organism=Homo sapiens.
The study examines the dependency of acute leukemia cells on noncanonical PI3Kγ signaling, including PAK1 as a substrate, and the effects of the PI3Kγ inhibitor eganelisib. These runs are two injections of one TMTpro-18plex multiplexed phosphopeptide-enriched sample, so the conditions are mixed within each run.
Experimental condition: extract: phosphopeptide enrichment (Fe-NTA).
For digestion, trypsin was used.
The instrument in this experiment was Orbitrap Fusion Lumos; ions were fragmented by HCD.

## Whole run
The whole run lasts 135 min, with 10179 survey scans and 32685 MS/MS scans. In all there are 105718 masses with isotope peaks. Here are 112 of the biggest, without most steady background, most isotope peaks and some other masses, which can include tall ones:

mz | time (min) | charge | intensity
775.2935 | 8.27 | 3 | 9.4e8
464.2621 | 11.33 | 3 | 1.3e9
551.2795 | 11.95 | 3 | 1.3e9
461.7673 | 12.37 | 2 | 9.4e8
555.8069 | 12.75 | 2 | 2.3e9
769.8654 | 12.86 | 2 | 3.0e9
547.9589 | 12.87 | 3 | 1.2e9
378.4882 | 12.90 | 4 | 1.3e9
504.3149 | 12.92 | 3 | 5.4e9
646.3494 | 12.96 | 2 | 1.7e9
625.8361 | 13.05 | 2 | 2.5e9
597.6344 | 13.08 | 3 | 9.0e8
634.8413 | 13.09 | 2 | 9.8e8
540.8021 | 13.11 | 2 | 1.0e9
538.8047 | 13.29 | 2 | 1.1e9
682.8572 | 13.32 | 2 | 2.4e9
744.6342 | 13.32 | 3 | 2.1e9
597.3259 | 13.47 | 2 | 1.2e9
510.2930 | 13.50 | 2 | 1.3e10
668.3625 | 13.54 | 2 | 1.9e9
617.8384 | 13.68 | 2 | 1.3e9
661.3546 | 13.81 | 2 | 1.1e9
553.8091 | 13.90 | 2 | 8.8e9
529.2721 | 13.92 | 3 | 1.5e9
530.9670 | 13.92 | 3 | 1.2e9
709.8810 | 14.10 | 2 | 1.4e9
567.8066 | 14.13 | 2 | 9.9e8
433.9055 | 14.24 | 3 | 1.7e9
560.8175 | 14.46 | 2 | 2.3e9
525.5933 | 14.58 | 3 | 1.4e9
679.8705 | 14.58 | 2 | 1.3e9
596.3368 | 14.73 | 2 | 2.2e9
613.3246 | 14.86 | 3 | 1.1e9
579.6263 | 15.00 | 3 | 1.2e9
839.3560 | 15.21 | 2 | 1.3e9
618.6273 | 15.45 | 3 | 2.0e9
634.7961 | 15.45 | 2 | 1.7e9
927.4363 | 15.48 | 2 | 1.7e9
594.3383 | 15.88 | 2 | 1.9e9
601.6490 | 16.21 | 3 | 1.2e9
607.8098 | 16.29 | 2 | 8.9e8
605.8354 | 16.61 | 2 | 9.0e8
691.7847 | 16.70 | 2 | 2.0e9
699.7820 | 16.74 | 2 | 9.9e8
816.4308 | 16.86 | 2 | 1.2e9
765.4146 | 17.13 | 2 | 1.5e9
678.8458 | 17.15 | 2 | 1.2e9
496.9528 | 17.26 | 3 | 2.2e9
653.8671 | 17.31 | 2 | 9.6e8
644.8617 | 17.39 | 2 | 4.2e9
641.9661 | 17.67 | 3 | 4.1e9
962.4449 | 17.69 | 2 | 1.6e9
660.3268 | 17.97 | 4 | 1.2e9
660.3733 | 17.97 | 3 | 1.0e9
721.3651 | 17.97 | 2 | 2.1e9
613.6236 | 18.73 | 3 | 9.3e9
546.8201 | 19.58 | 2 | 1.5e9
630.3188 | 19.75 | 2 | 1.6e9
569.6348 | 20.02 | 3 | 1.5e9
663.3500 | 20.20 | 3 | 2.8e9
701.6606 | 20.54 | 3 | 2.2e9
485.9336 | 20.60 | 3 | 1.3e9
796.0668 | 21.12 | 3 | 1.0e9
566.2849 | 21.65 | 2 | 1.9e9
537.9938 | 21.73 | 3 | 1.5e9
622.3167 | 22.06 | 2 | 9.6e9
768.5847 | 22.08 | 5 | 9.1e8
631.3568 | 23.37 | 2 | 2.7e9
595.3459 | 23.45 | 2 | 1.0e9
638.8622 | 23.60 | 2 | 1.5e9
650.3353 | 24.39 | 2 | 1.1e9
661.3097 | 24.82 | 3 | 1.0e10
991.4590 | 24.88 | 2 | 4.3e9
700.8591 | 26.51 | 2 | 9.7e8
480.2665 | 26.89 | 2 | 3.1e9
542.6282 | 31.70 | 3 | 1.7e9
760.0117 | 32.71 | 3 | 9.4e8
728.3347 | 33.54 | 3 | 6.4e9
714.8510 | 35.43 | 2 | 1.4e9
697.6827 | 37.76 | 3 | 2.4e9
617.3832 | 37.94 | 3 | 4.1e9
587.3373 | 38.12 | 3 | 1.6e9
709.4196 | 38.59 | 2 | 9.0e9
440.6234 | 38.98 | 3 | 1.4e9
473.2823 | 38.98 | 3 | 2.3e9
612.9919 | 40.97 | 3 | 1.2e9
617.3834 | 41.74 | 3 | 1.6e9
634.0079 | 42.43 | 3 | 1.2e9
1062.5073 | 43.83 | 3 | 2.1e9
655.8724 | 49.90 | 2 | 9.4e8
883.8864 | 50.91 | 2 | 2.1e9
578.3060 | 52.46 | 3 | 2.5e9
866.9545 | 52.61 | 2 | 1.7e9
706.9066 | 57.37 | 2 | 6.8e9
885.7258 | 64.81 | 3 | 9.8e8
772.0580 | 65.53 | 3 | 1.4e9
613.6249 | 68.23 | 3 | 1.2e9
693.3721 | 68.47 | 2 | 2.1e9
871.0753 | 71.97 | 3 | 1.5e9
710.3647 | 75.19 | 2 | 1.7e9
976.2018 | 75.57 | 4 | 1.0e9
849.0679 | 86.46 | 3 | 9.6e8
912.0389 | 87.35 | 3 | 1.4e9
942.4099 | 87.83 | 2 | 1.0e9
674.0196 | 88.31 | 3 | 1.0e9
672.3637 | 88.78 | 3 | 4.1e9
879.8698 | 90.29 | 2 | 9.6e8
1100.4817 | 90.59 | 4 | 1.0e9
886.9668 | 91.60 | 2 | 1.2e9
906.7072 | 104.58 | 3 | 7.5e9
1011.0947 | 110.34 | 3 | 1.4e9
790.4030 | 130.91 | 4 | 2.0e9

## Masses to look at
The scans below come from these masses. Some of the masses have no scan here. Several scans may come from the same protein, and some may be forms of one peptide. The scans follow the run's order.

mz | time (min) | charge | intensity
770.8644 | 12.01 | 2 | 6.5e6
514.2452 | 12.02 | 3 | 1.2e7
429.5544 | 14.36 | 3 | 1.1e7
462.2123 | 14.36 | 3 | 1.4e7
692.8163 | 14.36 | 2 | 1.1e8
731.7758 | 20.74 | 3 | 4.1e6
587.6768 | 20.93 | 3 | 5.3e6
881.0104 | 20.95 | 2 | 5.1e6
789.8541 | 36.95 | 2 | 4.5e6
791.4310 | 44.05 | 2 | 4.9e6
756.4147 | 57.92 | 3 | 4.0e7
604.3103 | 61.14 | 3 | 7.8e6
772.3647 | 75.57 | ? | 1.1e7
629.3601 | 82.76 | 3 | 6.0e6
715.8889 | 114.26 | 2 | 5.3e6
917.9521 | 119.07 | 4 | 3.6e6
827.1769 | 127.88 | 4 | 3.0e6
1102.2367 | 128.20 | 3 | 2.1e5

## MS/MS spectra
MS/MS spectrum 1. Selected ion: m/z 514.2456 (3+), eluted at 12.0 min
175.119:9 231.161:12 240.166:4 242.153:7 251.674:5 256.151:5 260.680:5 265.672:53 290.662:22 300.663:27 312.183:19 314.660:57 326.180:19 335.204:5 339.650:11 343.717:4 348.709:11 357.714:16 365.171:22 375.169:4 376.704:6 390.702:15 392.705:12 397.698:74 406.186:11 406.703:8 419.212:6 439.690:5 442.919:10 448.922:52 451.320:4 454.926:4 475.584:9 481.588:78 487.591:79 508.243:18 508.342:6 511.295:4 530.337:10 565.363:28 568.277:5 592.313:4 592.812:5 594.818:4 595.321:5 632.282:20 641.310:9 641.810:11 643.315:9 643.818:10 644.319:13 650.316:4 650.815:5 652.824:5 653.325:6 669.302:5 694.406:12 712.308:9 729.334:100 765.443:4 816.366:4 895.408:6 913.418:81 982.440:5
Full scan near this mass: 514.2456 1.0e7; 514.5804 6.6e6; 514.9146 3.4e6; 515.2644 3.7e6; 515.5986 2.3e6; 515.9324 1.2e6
Annotation: [(175.119, "y(1)"), (406.186, "y(3)"), (632.282, "y(5)"), (729.334, "y(6)"), (365.171, "y(6)(2+)"), (816.366, "y(7)"), (913.418, "y(8)"), (231.161, "b(1)(2+)"), (314.660, "b(2)(2+)"), (406.703, "b(4)(2+)"), (568.277, "b(7)(2+)"), (712.308, "y(6)-NH3"), (895.408, "y(8)-H2O"), (982.440, "y(9)-H3PO4"), (530.337, "b(2)-H3PO4"), (265.672, "b(2)-H3PO4(2+)"), (357.714, "b(4)-H3PO4(2+)"), (397.698, "b(4)-H2O(2+)"), (481.588, "precursor-H3PO4(3+)"), (508.243, "precursor-H2O(3+)")]
ID: [TMTpro]-RS[Phospho]PSPPEAC[Carbamidomethyl]R
ID confidence: 0.99
From: Interferon regulatory factor 8 (IRF8, Q02556)

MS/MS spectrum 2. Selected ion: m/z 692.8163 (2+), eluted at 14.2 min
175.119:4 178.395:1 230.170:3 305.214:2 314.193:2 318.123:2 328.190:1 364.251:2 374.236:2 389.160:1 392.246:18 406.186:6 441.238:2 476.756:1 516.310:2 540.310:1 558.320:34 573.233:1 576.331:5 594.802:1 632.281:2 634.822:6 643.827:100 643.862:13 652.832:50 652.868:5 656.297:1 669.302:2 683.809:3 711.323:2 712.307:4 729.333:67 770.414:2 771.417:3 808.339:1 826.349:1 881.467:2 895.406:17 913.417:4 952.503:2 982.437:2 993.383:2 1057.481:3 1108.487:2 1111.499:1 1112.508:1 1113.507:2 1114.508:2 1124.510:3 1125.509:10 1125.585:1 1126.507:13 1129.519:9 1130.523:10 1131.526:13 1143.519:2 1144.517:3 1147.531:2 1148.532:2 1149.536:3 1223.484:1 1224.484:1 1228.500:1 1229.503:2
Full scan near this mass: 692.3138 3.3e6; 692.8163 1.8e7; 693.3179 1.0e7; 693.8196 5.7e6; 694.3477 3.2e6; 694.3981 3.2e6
Relative to scan 1, the neutral mass is about 156.10 Da lighter. The peaks in common include scan 1's y(1), y(3), y(5) and y(6).
Annotation: [(175.119, "y(1)"), (406.186, "y(3)"), (632.281, "y(5)"), (729.333, "y(6)"), (993.383, "y(8)"), (392.246, "b(1)"), (656.297, "b(3)"), (318.123, "y(2)-NH3"), (389.160, "y(3)-NH3"), (711.323, "y(6)-H2O"), (712.307, "y(6)-NH3"), (895.406, "y(8)-H3PO4"), (558.320, "b(3)-H3PO4"), (881.467, "b(6)-H3PO4"), (952.503, "b(7)-H3PO4"), (364.251, "a(1)"), (643.827, "precursor-H3PO4(2+)"), (683.809, "precursor-H2O(2+)"), (305.214, "cleaved tag")]
ID: [TMTpro]-SPS[Phospho]PPEAC[Carbamidomethyl]R
ID confidence: 0.98
From: Interferon regulatory factor 8 (IRF8, Q02556)

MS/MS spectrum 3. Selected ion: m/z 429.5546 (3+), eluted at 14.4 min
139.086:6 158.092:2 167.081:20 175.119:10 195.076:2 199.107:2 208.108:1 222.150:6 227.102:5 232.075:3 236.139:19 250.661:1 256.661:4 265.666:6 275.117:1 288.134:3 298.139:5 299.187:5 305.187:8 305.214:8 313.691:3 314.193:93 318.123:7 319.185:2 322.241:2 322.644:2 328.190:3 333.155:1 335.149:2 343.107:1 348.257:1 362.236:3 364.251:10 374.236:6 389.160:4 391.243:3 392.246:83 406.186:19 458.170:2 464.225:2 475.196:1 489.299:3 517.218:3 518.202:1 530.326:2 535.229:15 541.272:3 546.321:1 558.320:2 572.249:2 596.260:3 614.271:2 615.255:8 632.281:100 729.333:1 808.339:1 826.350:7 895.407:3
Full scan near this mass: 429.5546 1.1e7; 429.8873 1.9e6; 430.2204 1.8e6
Against scan 2, the neutral mass is about 97.98 Da lighter. Shared peaks include that scan's b(1), y(1), y(3), y(5) and y(6). Moved by the same mass: that scan's b(3) to 558.320, y(8) to 895.407.
Annotation: [(175.119, "y(1)"), (335.149, "y(2)"), (406.186, "y(3)"), (535.229, "y(4)"), (632.281, "y(5)"), (729.333, "y(6)"), (895.407, "y(8)"), (392.246, "b(1)"), (489.299, "b(2)"), (558.320, "b(3)"), (158.092, "y(1)-NH3"), (318.123, "y(2)-NH3"), (389.160, "y(3)-NH3"), (517.218, "y(4)-H2O"), (518.202, "y(4)-NH3"), (614.271, "y(5)-H2O"), (615.255, "y(5)-NH3"), (364.251, "a(1)"), (530.326, "a(3)"), (139.086, "int PS[Dehydrated]-CO"), (167.081, "int PS[Dehydrated]"), (199.107, "int PE-CO"), (227.102, "int PE"), (232.075, "int AC[Carbamidomethyl]"), (298.139, "int PEA"), (458.170, "int PEAC[Carbamidomethyl]"), (305.214, "cleaved tag")]
ID: [TMTpro]-SPS[Dehydrated]PPEAC[Carbamidomethyl]R
ID confidence: 0.90
From: Interferon regulatory factor 8 (IRF8, Q02556)

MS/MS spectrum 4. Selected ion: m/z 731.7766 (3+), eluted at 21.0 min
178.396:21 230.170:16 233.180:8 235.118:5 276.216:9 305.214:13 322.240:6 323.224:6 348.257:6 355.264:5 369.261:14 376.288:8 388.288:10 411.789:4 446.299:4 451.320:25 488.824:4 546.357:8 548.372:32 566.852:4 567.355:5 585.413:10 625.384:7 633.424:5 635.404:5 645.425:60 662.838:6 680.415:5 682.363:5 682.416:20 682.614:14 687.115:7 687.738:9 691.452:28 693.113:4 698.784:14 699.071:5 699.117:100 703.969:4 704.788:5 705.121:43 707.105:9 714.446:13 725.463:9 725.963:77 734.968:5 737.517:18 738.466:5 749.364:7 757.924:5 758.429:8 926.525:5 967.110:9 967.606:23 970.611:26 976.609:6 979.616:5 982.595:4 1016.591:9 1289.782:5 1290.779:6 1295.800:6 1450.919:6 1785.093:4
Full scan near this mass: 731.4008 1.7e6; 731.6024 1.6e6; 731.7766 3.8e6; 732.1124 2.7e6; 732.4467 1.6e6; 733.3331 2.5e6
Annotation: [(451.320, "y(1)"), (548.372, "y(2)"), (645.425, "y(3)"), (737.517, "b(1)"), (369.261, "b(1)(2+)"), (585.413, "b(2)(2+)"), (691.452, "b(4)(2+)"), (714.446, "y(4)-H3PO4"), (926.525, "y(6)-H3PO4"), (1450.919, "b(5)-H3PO4"), (725.963, "b(5)-H3PO4(2+)"), (699.117, "precursor-H3PO4(3+)"), (305.214, "cleaved tag")]
ID: [TMTpro]-K[TMTpro]K[TMTpro]PDS[Phospho]PPK[TMTpro]
ID confidence: 0.99
From: Remodeling and spacing factor 1 (RSF1, Q96T23)

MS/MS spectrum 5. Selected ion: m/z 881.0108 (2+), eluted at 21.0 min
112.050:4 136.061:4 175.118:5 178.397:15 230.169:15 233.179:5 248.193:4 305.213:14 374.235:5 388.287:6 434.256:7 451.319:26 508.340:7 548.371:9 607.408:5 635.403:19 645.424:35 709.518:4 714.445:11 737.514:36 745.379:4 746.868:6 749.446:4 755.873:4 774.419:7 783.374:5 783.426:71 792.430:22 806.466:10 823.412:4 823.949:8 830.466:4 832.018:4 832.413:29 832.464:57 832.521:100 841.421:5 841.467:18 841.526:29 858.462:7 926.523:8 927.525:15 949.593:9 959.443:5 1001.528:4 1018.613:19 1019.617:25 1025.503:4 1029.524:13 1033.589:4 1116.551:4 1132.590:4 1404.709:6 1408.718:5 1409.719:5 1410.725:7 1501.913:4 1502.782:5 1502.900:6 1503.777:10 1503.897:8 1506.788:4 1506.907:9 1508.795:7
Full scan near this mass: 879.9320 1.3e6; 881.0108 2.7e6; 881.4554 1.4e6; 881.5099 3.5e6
Relative to scan 4, this peptide measures about 432.30 Da lighter. Shared peaks include that scan's b(1), y(1), y(2) and y(3).
Annotation: [(451.319, "y(1)"), (548.371, "y(2)"), (645.424, "y(3)"), (737.514, "b(1)"), (949.593, "b(3)"), (714.445, "y(4)-H3PO4"), (926.523, "y(6)-H3PO4"), (1018.613, "b(4)-H3PO4"), (709.518, "a(1)"), (832.018, "precursor-H3PO4(2+)"), (305.213, "cleaved tag")]
ID: [TMTpro]-K[TMTpro]PDS[Phospho]PPK[TMTpro]
ID confidence: 0.98
From: Remodeling and spacing factor 1 (RSF1, Q96T23)

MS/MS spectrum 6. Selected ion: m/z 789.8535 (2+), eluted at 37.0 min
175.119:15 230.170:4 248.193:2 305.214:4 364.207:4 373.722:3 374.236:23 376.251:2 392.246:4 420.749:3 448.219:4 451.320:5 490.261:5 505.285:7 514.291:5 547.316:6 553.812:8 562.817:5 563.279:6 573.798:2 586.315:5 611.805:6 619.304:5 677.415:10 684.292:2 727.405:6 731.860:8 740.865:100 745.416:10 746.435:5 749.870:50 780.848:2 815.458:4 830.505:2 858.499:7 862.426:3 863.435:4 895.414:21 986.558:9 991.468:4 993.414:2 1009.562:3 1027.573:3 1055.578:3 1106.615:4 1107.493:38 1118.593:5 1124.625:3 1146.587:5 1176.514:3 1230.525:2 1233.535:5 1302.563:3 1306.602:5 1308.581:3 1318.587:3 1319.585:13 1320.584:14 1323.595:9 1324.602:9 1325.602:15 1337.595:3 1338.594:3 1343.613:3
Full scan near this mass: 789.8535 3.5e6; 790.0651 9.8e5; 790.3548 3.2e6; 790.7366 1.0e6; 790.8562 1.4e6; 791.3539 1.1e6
Annotation: [(175.119, "y(1)"), (490.261, "y(4)"), (619.304, "y(5)"), (895.414, "y(7)"), (1107.493, "y(9)"), (684.292, "b(3)"), (993.414, "y(8)-NH3"), (586.315, "b(3)-H3PO4"), (862.426, "b(5)-H3PO4"), (991.468, "b(6)-H3PO4"), (1306.602, "b(9)-H3PO4"), (740.865, "precursor-H3PO4(2+)"), (780.848, "precursor-H2O(2+)"), (305.214, "cleaved tag")]
ID: [TMTpro]-S[Phospho]PDFEEVTDR
ID confidence: 0.99
From: Interferon regulatory factor 8 (IRF8, Q02556)

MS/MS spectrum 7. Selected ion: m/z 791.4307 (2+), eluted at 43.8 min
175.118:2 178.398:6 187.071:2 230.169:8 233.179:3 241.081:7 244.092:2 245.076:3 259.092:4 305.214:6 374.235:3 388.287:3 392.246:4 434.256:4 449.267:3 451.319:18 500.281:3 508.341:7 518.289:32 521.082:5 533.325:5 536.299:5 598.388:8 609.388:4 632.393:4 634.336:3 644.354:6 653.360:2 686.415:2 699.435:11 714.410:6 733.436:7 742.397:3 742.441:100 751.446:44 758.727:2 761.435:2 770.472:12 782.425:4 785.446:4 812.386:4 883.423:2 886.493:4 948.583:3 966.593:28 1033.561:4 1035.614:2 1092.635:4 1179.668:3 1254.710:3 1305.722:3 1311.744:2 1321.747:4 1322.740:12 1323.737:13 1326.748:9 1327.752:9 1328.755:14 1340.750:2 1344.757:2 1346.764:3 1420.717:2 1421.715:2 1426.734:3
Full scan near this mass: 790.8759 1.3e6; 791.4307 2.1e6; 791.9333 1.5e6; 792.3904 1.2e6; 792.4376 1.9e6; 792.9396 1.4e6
Annotation: [(451.319, "y(1)"), (598.388, "y(2)"), (699.435, "y(3)"), (770.472, "y(4)"), (966.593, "y(6)"), (392.246, "b(1)"), (449.267, "b(2)"), (812.386, "b(5)"), (883.423, "b(6)"), (948.583, "y(6)-H2O"), (1035.614, "y(7)-H3PO4"), (1092.635, "y(8)-H3PO4"), (518.289, "b(3)-H3PO4"), (714.410, "b(5)-H3PO4"), (785.446, "b(6)-H3PO4"), (886.493, "b(7)-H3PO4"), (1033.561, "b(8)-H3PO4"), (742.441, "precursor-H3PO4(2+)"), (782.425, "precursor-H2O(2+)"), (305.214, "cleaved tag")]
ID: [TMTpro]-SGS[Phospho]PVATFK[TMTpro]
ID confidence: 0.99
From: Glutamate-rich WD repeat-containing protein 1 (GRWD1, Q9BQ67)

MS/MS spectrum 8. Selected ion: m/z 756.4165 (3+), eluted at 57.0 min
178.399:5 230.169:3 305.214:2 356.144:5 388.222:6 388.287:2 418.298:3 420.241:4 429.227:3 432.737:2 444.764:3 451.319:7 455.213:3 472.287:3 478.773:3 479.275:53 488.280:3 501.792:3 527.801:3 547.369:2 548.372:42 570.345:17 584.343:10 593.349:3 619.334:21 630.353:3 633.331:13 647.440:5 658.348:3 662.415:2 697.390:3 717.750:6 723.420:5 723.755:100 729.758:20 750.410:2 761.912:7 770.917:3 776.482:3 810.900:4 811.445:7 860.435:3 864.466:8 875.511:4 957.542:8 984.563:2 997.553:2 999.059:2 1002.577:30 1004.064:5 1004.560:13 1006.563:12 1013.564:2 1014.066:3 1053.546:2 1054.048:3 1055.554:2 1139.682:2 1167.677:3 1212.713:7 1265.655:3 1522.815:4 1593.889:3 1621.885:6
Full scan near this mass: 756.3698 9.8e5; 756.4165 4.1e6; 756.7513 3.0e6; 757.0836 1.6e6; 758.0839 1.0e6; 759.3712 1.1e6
Annotation: [(451.319, "y(1)"), (548.372, "y(2)"), (647.440, "y(3)"), (776.482, "y(4)"), (1002.577, "y(6)"), (501.792, "y(6)(2+)"), (1212.713, "y(8)"), (420.241, "b(1)"), (619.334, "b(3)"), (388.222, "b(4)(2+)"), (444.764, "b(5)(2+)"), (1265.655, "b(8)"), (633.331, "b(8)(2+)"), (810.900, "b(11)(2+)"), (860.435, "b(12)(2+)"), (984.563, "y(6)-H2O"), (875.511, "y(13)-H3PO4(2+)"), (957.542, "b(6)-H3PO4"), (479.275, "b(6)-H3PO4(2+)"), (527.801, "b(7)-H3PO4(2+)"), (1167.677, "b(8)-H3PO4"), (584.343, "b(8)-H3PO4(2+)"), (697.390, "b(10)-H3PO4(2+)"), (1522.815, "b(11)-H3PO4"), (761.912, "b(11)-H3PO4(2+)"), (1621.885, "b(12)-H3PO4"), (811.445, "b(12)-H3PO4(2+)"), (723.755, "precursor-H3PO4(3+)"), (750.410, "precursor-H2O(3+)"), (356.144, "int PEE"), (455.213, "int PEEV"), (305.214, "cleaved tag")]
ID: [TMTpro]-DAQRLS[Phospho]PIPEEVPK[TMTpro]
ID confidence: 0.99
From: Remodeling and spacing factor 1 (RSF1, Q96T23)

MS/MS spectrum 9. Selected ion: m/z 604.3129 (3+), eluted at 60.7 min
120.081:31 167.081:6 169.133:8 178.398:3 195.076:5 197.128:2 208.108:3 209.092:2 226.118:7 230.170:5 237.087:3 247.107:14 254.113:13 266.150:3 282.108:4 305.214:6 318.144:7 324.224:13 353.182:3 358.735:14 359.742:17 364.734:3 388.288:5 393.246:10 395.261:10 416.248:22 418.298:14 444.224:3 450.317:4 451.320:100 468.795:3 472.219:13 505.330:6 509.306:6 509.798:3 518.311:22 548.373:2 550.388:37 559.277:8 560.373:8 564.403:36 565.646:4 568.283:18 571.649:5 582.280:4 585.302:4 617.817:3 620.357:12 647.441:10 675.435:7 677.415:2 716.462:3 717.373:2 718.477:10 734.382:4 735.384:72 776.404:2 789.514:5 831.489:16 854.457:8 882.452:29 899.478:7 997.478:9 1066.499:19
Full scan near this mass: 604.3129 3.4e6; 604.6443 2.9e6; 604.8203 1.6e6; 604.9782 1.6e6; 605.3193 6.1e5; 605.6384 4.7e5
Annotation: [(451.320, "y(1)"), (550.388, "y(2)"), (647.441, "y(3)"), (324.224, "y(3)(2+)"), (418.298, "b(1)"), (505.330, "b(2)"), (620.357, "b(3)"), (735.384, "b(4)"), (882.452, "b(5)"), (997.478, "b(6)"), (716.462, "y(4)-H3PO4"), (358.735, "y(4)-H3PO4(2+)"), (831.489, "y(5)-H3PO4"), (416.248, "y(5)-H3PO4(2+)"), (717.373, "b(4)-H2O"), (1066.499, "b(7)-H3PO4"), (854.457, "a(5)"), (571.649, "precursor-H3PO4(3+)"), (169.133, "int PV-CO"), (197.128, "int PV"), (120.081, "F immonium"), (305.214, "cleaved tag")]
ID: [TMTpro]-LSDDFDS[Phospho]PVK[TMTpro]
ID confidence: 0.90
From: Remodeling and spacing factor 1 (RSF1, Q96T23)

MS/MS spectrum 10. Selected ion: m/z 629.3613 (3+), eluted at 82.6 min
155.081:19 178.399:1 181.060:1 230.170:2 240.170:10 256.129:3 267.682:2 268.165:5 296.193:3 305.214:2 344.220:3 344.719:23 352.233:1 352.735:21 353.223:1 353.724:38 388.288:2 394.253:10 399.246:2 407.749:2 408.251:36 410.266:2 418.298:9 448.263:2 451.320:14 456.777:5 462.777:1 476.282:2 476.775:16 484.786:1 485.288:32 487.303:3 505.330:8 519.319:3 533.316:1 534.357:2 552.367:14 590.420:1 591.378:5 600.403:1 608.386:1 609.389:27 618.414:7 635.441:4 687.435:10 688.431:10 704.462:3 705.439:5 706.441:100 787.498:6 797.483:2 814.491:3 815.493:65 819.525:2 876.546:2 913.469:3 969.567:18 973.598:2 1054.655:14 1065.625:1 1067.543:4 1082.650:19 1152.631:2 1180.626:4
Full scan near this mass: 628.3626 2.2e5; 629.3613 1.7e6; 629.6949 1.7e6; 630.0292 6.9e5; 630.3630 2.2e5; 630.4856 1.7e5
Annotation: [(451.320, "y(1)"), (552.367, "y(2)"), (609.389, "y(3)"), (706.441, "y(4)"), (353.724, "y(4)(2+)"), (819.525, "y(5)"), (410.266, "y(5)(2+)"), (876.546, "y(6)"), (973.598, "y(7)"), (487.303, "y(7)(2+)"), (418.298, "b(1)"), (505.330, "b(2)"), (618.414, "b(3)"), (913.469, "b(5)"), (1067.543, "b(7)"), (1180.626, "b(8)"), (534.357, "y(2)-H2O"), (267.682, "y(2)-H2O(2+)"), (591.378, "y(3)-H2O"), (296.193, "y(3)-H2O(2+)"), (688.431, "y(4)-H2O"), (344.719, "y(4)-H2O(2+)"), (600.403, "b(3)-H2O"), (687.435, "b(4)-H3PO4"), (815.493, "b(5)-H3PO4"), (969.567, "b(7)-H3PO4"), (1082.650, "b(8)-H3PO4"), (590.420, "a(3)"), (1152.631, "a(8)"), (155.081, "int PG"), (256.129, "int PGT"), (268.165, "int PGL"), (305.214, "cleaved tag")]
ID: [TMTpro]-LSLS[Phospho]QPGLPGTK[TMTpro]
ID confidence: 0.99
From: Interferon regulatory factor 8 (IRF8, Q02556)

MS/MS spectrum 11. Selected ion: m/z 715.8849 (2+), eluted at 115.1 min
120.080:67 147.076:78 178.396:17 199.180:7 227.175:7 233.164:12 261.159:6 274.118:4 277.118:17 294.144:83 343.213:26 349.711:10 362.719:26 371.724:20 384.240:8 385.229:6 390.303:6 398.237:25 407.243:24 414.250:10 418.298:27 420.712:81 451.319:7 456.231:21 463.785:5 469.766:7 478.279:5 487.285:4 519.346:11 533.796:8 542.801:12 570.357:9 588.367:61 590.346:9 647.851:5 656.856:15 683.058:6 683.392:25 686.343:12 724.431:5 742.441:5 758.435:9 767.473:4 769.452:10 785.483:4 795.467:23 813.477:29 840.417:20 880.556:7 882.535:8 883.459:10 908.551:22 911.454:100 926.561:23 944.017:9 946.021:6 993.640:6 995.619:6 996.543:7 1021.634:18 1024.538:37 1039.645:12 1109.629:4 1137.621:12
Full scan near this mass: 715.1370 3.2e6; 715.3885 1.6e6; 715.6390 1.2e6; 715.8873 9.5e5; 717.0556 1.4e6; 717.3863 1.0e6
Annotation: [(147.076, "y(1)"), (294.144, "y(2)"), (418.298, "b(1)"), (519.346, "b(2)"), (686.343, "b(3)"), (840.417, "b(5)"), (911.454, "b(6)"), (1024.538, "b(7)"), (1137.621, "b(8)"), (277.118, "y(2)-NH3"), (588.367, "b(3)-H3PO4"), (742.441, "b(5)-H3PO4"), (813.477, "b(6)-H3PO4"), (926.561, "b(7)-H3PO4"), (1039.645, "b(8)-H3PO4"), (390.303, "a(1)"), (883.459, "a(6)"), (996.543, "a(7)"), (1109.629, "a(8)"), (199.180, "int LL-CO"), (227.175, "int LL"), (233.164, "int LF-CO"), (261.159, "int LF"), (120.080, "F immonium")]
ID: [TMTpro]-LTS[Phospho]PGALLFQ
ID confidence: 0.99
From: Mitotic checkpoint serine/threonine-protein kinase BUB1 beta (BUB1B, O60566)

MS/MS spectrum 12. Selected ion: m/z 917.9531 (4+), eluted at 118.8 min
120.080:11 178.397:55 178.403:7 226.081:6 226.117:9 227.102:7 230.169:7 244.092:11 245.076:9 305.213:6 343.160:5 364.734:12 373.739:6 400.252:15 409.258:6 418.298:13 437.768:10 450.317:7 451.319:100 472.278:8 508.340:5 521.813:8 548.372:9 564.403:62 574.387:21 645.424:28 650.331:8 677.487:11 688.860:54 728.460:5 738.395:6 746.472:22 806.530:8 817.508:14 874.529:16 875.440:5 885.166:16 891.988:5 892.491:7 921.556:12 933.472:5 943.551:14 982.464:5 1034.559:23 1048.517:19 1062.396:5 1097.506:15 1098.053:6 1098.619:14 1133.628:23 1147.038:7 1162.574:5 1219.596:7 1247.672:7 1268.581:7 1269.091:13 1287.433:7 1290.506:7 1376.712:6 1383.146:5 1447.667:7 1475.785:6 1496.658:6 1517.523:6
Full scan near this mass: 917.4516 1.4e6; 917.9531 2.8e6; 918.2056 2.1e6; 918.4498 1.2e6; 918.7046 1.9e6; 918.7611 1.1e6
Annotation: [(451.319, "y(1)"), (564.403, "y(2)"), (677.487, "y(3)"), (806.530, "y(4)"), (921.556, "y(5)"), (982.464, "y(13)(2+)"), (1097.506, "y(15)(2+)"), (1147.038, "y(16)(2+)"), (1268.581, "y(18)(2+)"), (418.298, "b(1)"), (574.387, "b(3)"), (645.424, "b(4)"), (746.472, "b(5)"), (817.508, "b(6)"), (874.529, "b(7)"), (1034.559, "b(8)"), (1133.628, "b(9)"), (1247.672, "b(10)"), (1376.712, "b(11)"), (1475.785, "b(12)"), (1496.658, "b(24)(2+)"), (933.472, "y(13)-H3PO4(2+)"), (1048.517, "y(15)-H3PO4(2+)"), (1098.053, "y(16)-H3PO4(2+)"), (1162.574, "y(17)-H3PO4(2+)"), (1219.596, "y(18)-H3PO4(2+)"), (728.460, "b(5)-H2O"), (1269.091, "b(21)-H3PO4(2+)"), (1383.146, "b(23)-H3PO4(2+)"), (1447.667, "b(24)-H3PO4(2+)"), (226.081, "int NE-H2O"), (244.092, "int NE"), (245.076, "int DE"), (343.160, "int VNE"), (305.213, "cleaved tag")]
ID: [TMTpro]-LGVATAGC[Carbamidomethyl]VNEVTEMEC[Carbamidomethyl]GRS[Phospho]EIDELIK[TMTpro]
ID confidence: 0.99
From: Interferon regulatory factor 8 (IRF8, Q02556)

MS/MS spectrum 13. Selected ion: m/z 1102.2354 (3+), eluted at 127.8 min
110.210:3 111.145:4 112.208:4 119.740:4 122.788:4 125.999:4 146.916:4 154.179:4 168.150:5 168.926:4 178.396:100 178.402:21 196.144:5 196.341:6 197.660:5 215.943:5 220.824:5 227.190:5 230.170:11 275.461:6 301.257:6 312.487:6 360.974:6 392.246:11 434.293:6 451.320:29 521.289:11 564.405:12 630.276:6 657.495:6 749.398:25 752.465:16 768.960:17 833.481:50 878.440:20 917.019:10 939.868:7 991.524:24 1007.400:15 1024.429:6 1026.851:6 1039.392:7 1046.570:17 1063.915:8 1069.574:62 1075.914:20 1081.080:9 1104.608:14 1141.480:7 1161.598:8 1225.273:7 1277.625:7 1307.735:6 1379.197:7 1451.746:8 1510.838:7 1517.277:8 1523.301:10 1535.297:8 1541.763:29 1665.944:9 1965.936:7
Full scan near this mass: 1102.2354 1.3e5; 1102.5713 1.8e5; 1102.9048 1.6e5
Annotation: [(451.320, "y(1)"), (564.405, "y(2)"), (752.465, "y(4)"), (1046.570, "y(6)"), (1161.598, "y(7)"), (392.246, "b(1)"), (521.289, "b(2)"), (749.398, "b(4)"), (878.440, "b(5)"), (991.524, "b(6)"), (1104.608, "b(7)"), (768.960, "b(8)(2+)"), (1665.944, "b(9)"), (833.481, "b(9)(2+)"), (434.293, "y(1)-NH3"), (1541.763, "y(11)-H3PO4"), (1081.080, "b(14)-H3PO4(2+)"), (1069.574, "precursor-H3PO4(3+)")]
ID: [TMTpro]-SEIDELIK[TMTpro]EPS[Phospho]VDDYMGMIK[TMTpro]
ID confidence: 0.99
From: Interferon regulatory factor 8 (IRF8, Q02556)

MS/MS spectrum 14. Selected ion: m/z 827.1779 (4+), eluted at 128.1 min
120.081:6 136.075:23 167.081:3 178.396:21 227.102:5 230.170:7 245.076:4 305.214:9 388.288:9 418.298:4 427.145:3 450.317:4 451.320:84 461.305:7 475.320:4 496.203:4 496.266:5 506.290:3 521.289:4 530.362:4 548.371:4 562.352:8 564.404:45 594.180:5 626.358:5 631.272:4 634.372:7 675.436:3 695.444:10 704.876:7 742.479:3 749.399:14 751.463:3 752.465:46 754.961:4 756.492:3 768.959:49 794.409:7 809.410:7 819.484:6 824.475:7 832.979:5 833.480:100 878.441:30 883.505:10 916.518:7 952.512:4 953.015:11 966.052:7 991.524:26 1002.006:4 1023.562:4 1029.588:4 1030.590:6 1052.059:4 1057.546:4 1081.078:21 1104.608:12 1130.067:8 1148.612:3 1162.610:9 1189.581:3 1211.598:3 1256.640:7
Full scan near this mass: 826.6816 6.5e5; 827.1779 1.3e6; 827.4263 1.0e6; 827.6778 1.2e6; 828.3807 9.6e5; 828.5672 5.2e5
Annotation: [(451.320, "y(1)"), (564.404, "y(2)"), (695.444, "y(3)"), (752.465, "y(4)"), (883.505, "y(5)"), (521.289, "b(2)"), (634.372, "b(3)"), (749.399, "b(4)"), (878.441, "b(5)"), (991.524, "b(6)"), (1104.608, "b(7)"), (768.959, "b(8)(2+)"), (833.480, "b(9)(2+)"), (1130.067, "b(14)(2+)"), (1211.598, "b(15)(2+)"), (1052.059, "y(13)-H3PO4(2+)"), (824.475, "b(9)-H2O(2+)"), (916.518, "b(11)-H3PO4(2+)"), (966.052, "b(12)-H3PO4(2+)"), (1023.562, "b(13)-H3PO4(2+)"), (1081.078, "b(14)-H3PO4(2+)"), (1162.610, "b(15)-H3PO4(2+)"), (1256.640, "b(17)-H3PO4(2+)"), (227.102, "int EP"), (245.076, "int DE"), (562.352, "int K[TMTpro]E"), (594.180, "int PS[Phospho]VDD"), (675.436, "int IK[TMTpro]E"), (136.075, "Y immonium"), (305.214, "cleaved tag")]
ID: [TMTpro]-SEIDELIK[TMTpro]EPS[Phospho]VDDYMGMIK[TMTpro] as its M+1 isotope
ID confidence: 0.99
From: Interferon regulatory factor 8 (IRF8, Q02556)

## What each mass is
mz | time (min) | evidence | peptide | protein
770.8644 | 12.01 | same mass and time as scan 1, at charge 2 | [TMTpro]-RS[Phospho]PSPPEAC[Carbamidomethyl]R | IRF8
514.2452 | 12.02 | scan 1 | [TMTpro]-RS[Phospho]PSPPEAC[Carbamidomethyl]R | IRF8
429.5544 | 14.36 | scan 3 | [TMTpro]-SPS[Dehydrated]PPEAC[Carbamidomethyl]R | IRF8
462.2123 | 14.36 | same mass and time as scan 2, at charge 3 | [TMTpro]-SPS[Phospho]PPEAC[Carbamidomethyl]R | IRF8
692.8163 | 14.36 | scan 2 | [TMTpro]-SPS[Phospho]PPEAC[Carbamidomethyl]R | IRF8
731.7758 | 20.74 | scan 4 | [TMTpro]-K[TMTpro]K[TMTpro]PDS[Phospho]PPK[TMTpro] | RSF1
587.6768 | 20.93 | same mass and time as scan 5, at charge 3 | [TMTpro]-K[TMTpro]PDS[Phospho]PPK[TMTpro] | RSF1
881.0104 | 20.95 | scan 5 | [TMTpro]-K[TMTpro]PDS[Phospho]PPK[TMTpro] | RSF1
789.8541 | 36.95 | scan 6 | [TMTpro]-S[Phospho]PDFEEVTDR | IRF8
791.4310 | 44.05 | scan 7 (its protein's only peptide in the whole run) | [TMTpro]-SGS[Phospho]PVATFK[TMTpro] | GRWD1 (rests on one peptide)
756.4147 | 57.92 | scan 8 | [TMTpro]-DAQRLS[Phospho]PIPEEVPK[TMTpro] | RSF1
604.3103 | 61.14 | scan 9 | [TMTpro]-LSDDFDS[Phospho]PVK[TMTpro] | RSF1
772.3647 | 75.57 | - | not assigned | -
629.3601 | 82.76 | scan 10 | [TMTpro]-LSLS[Phospho]QPGLPGTK[TMTpro] | IRF8
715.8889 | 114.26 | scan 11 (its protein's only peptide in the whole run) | [TMTpro]-LTS[Phospho]PGALLFQ | BUB1B (rests on one peptide)
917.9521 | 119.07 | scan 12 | [TMTpro]-LGVATAGC[Carbamidomethyl]VNEVTEMEC[Carbamidomethyl]GRS[Phospho]EIDELIK[TMTpro] | IRF8
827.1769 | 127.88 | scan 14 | [TMTpro]-SEIDELIK[TMTpro]EPS[Phospho]VDDYMGMIK[TMTpro] as its M+1 isotope | IRF8
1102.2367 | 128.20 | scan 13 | [TMTpro]-SEIDELIK[TMTpro]EPS[Phospho]VDDYMGMIK[TMTpro] | IRF8

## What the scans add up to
- Scans 1, 2, 3, 6, 10, 12, 13 and 14: 6 peptides of Interferon regulatory factor 8 (IRF8, Q02556). These scans cover residues 89-98, 122-170 and 229-240 of its 426 residues.
- Scans 4, 5, 8 and 9: 4 peptides of Remodeling and spacing factor 1 (RSF1, Q96T23). These scans cover residues 391-400, 599-612 and 744-751 of its 1441 residues.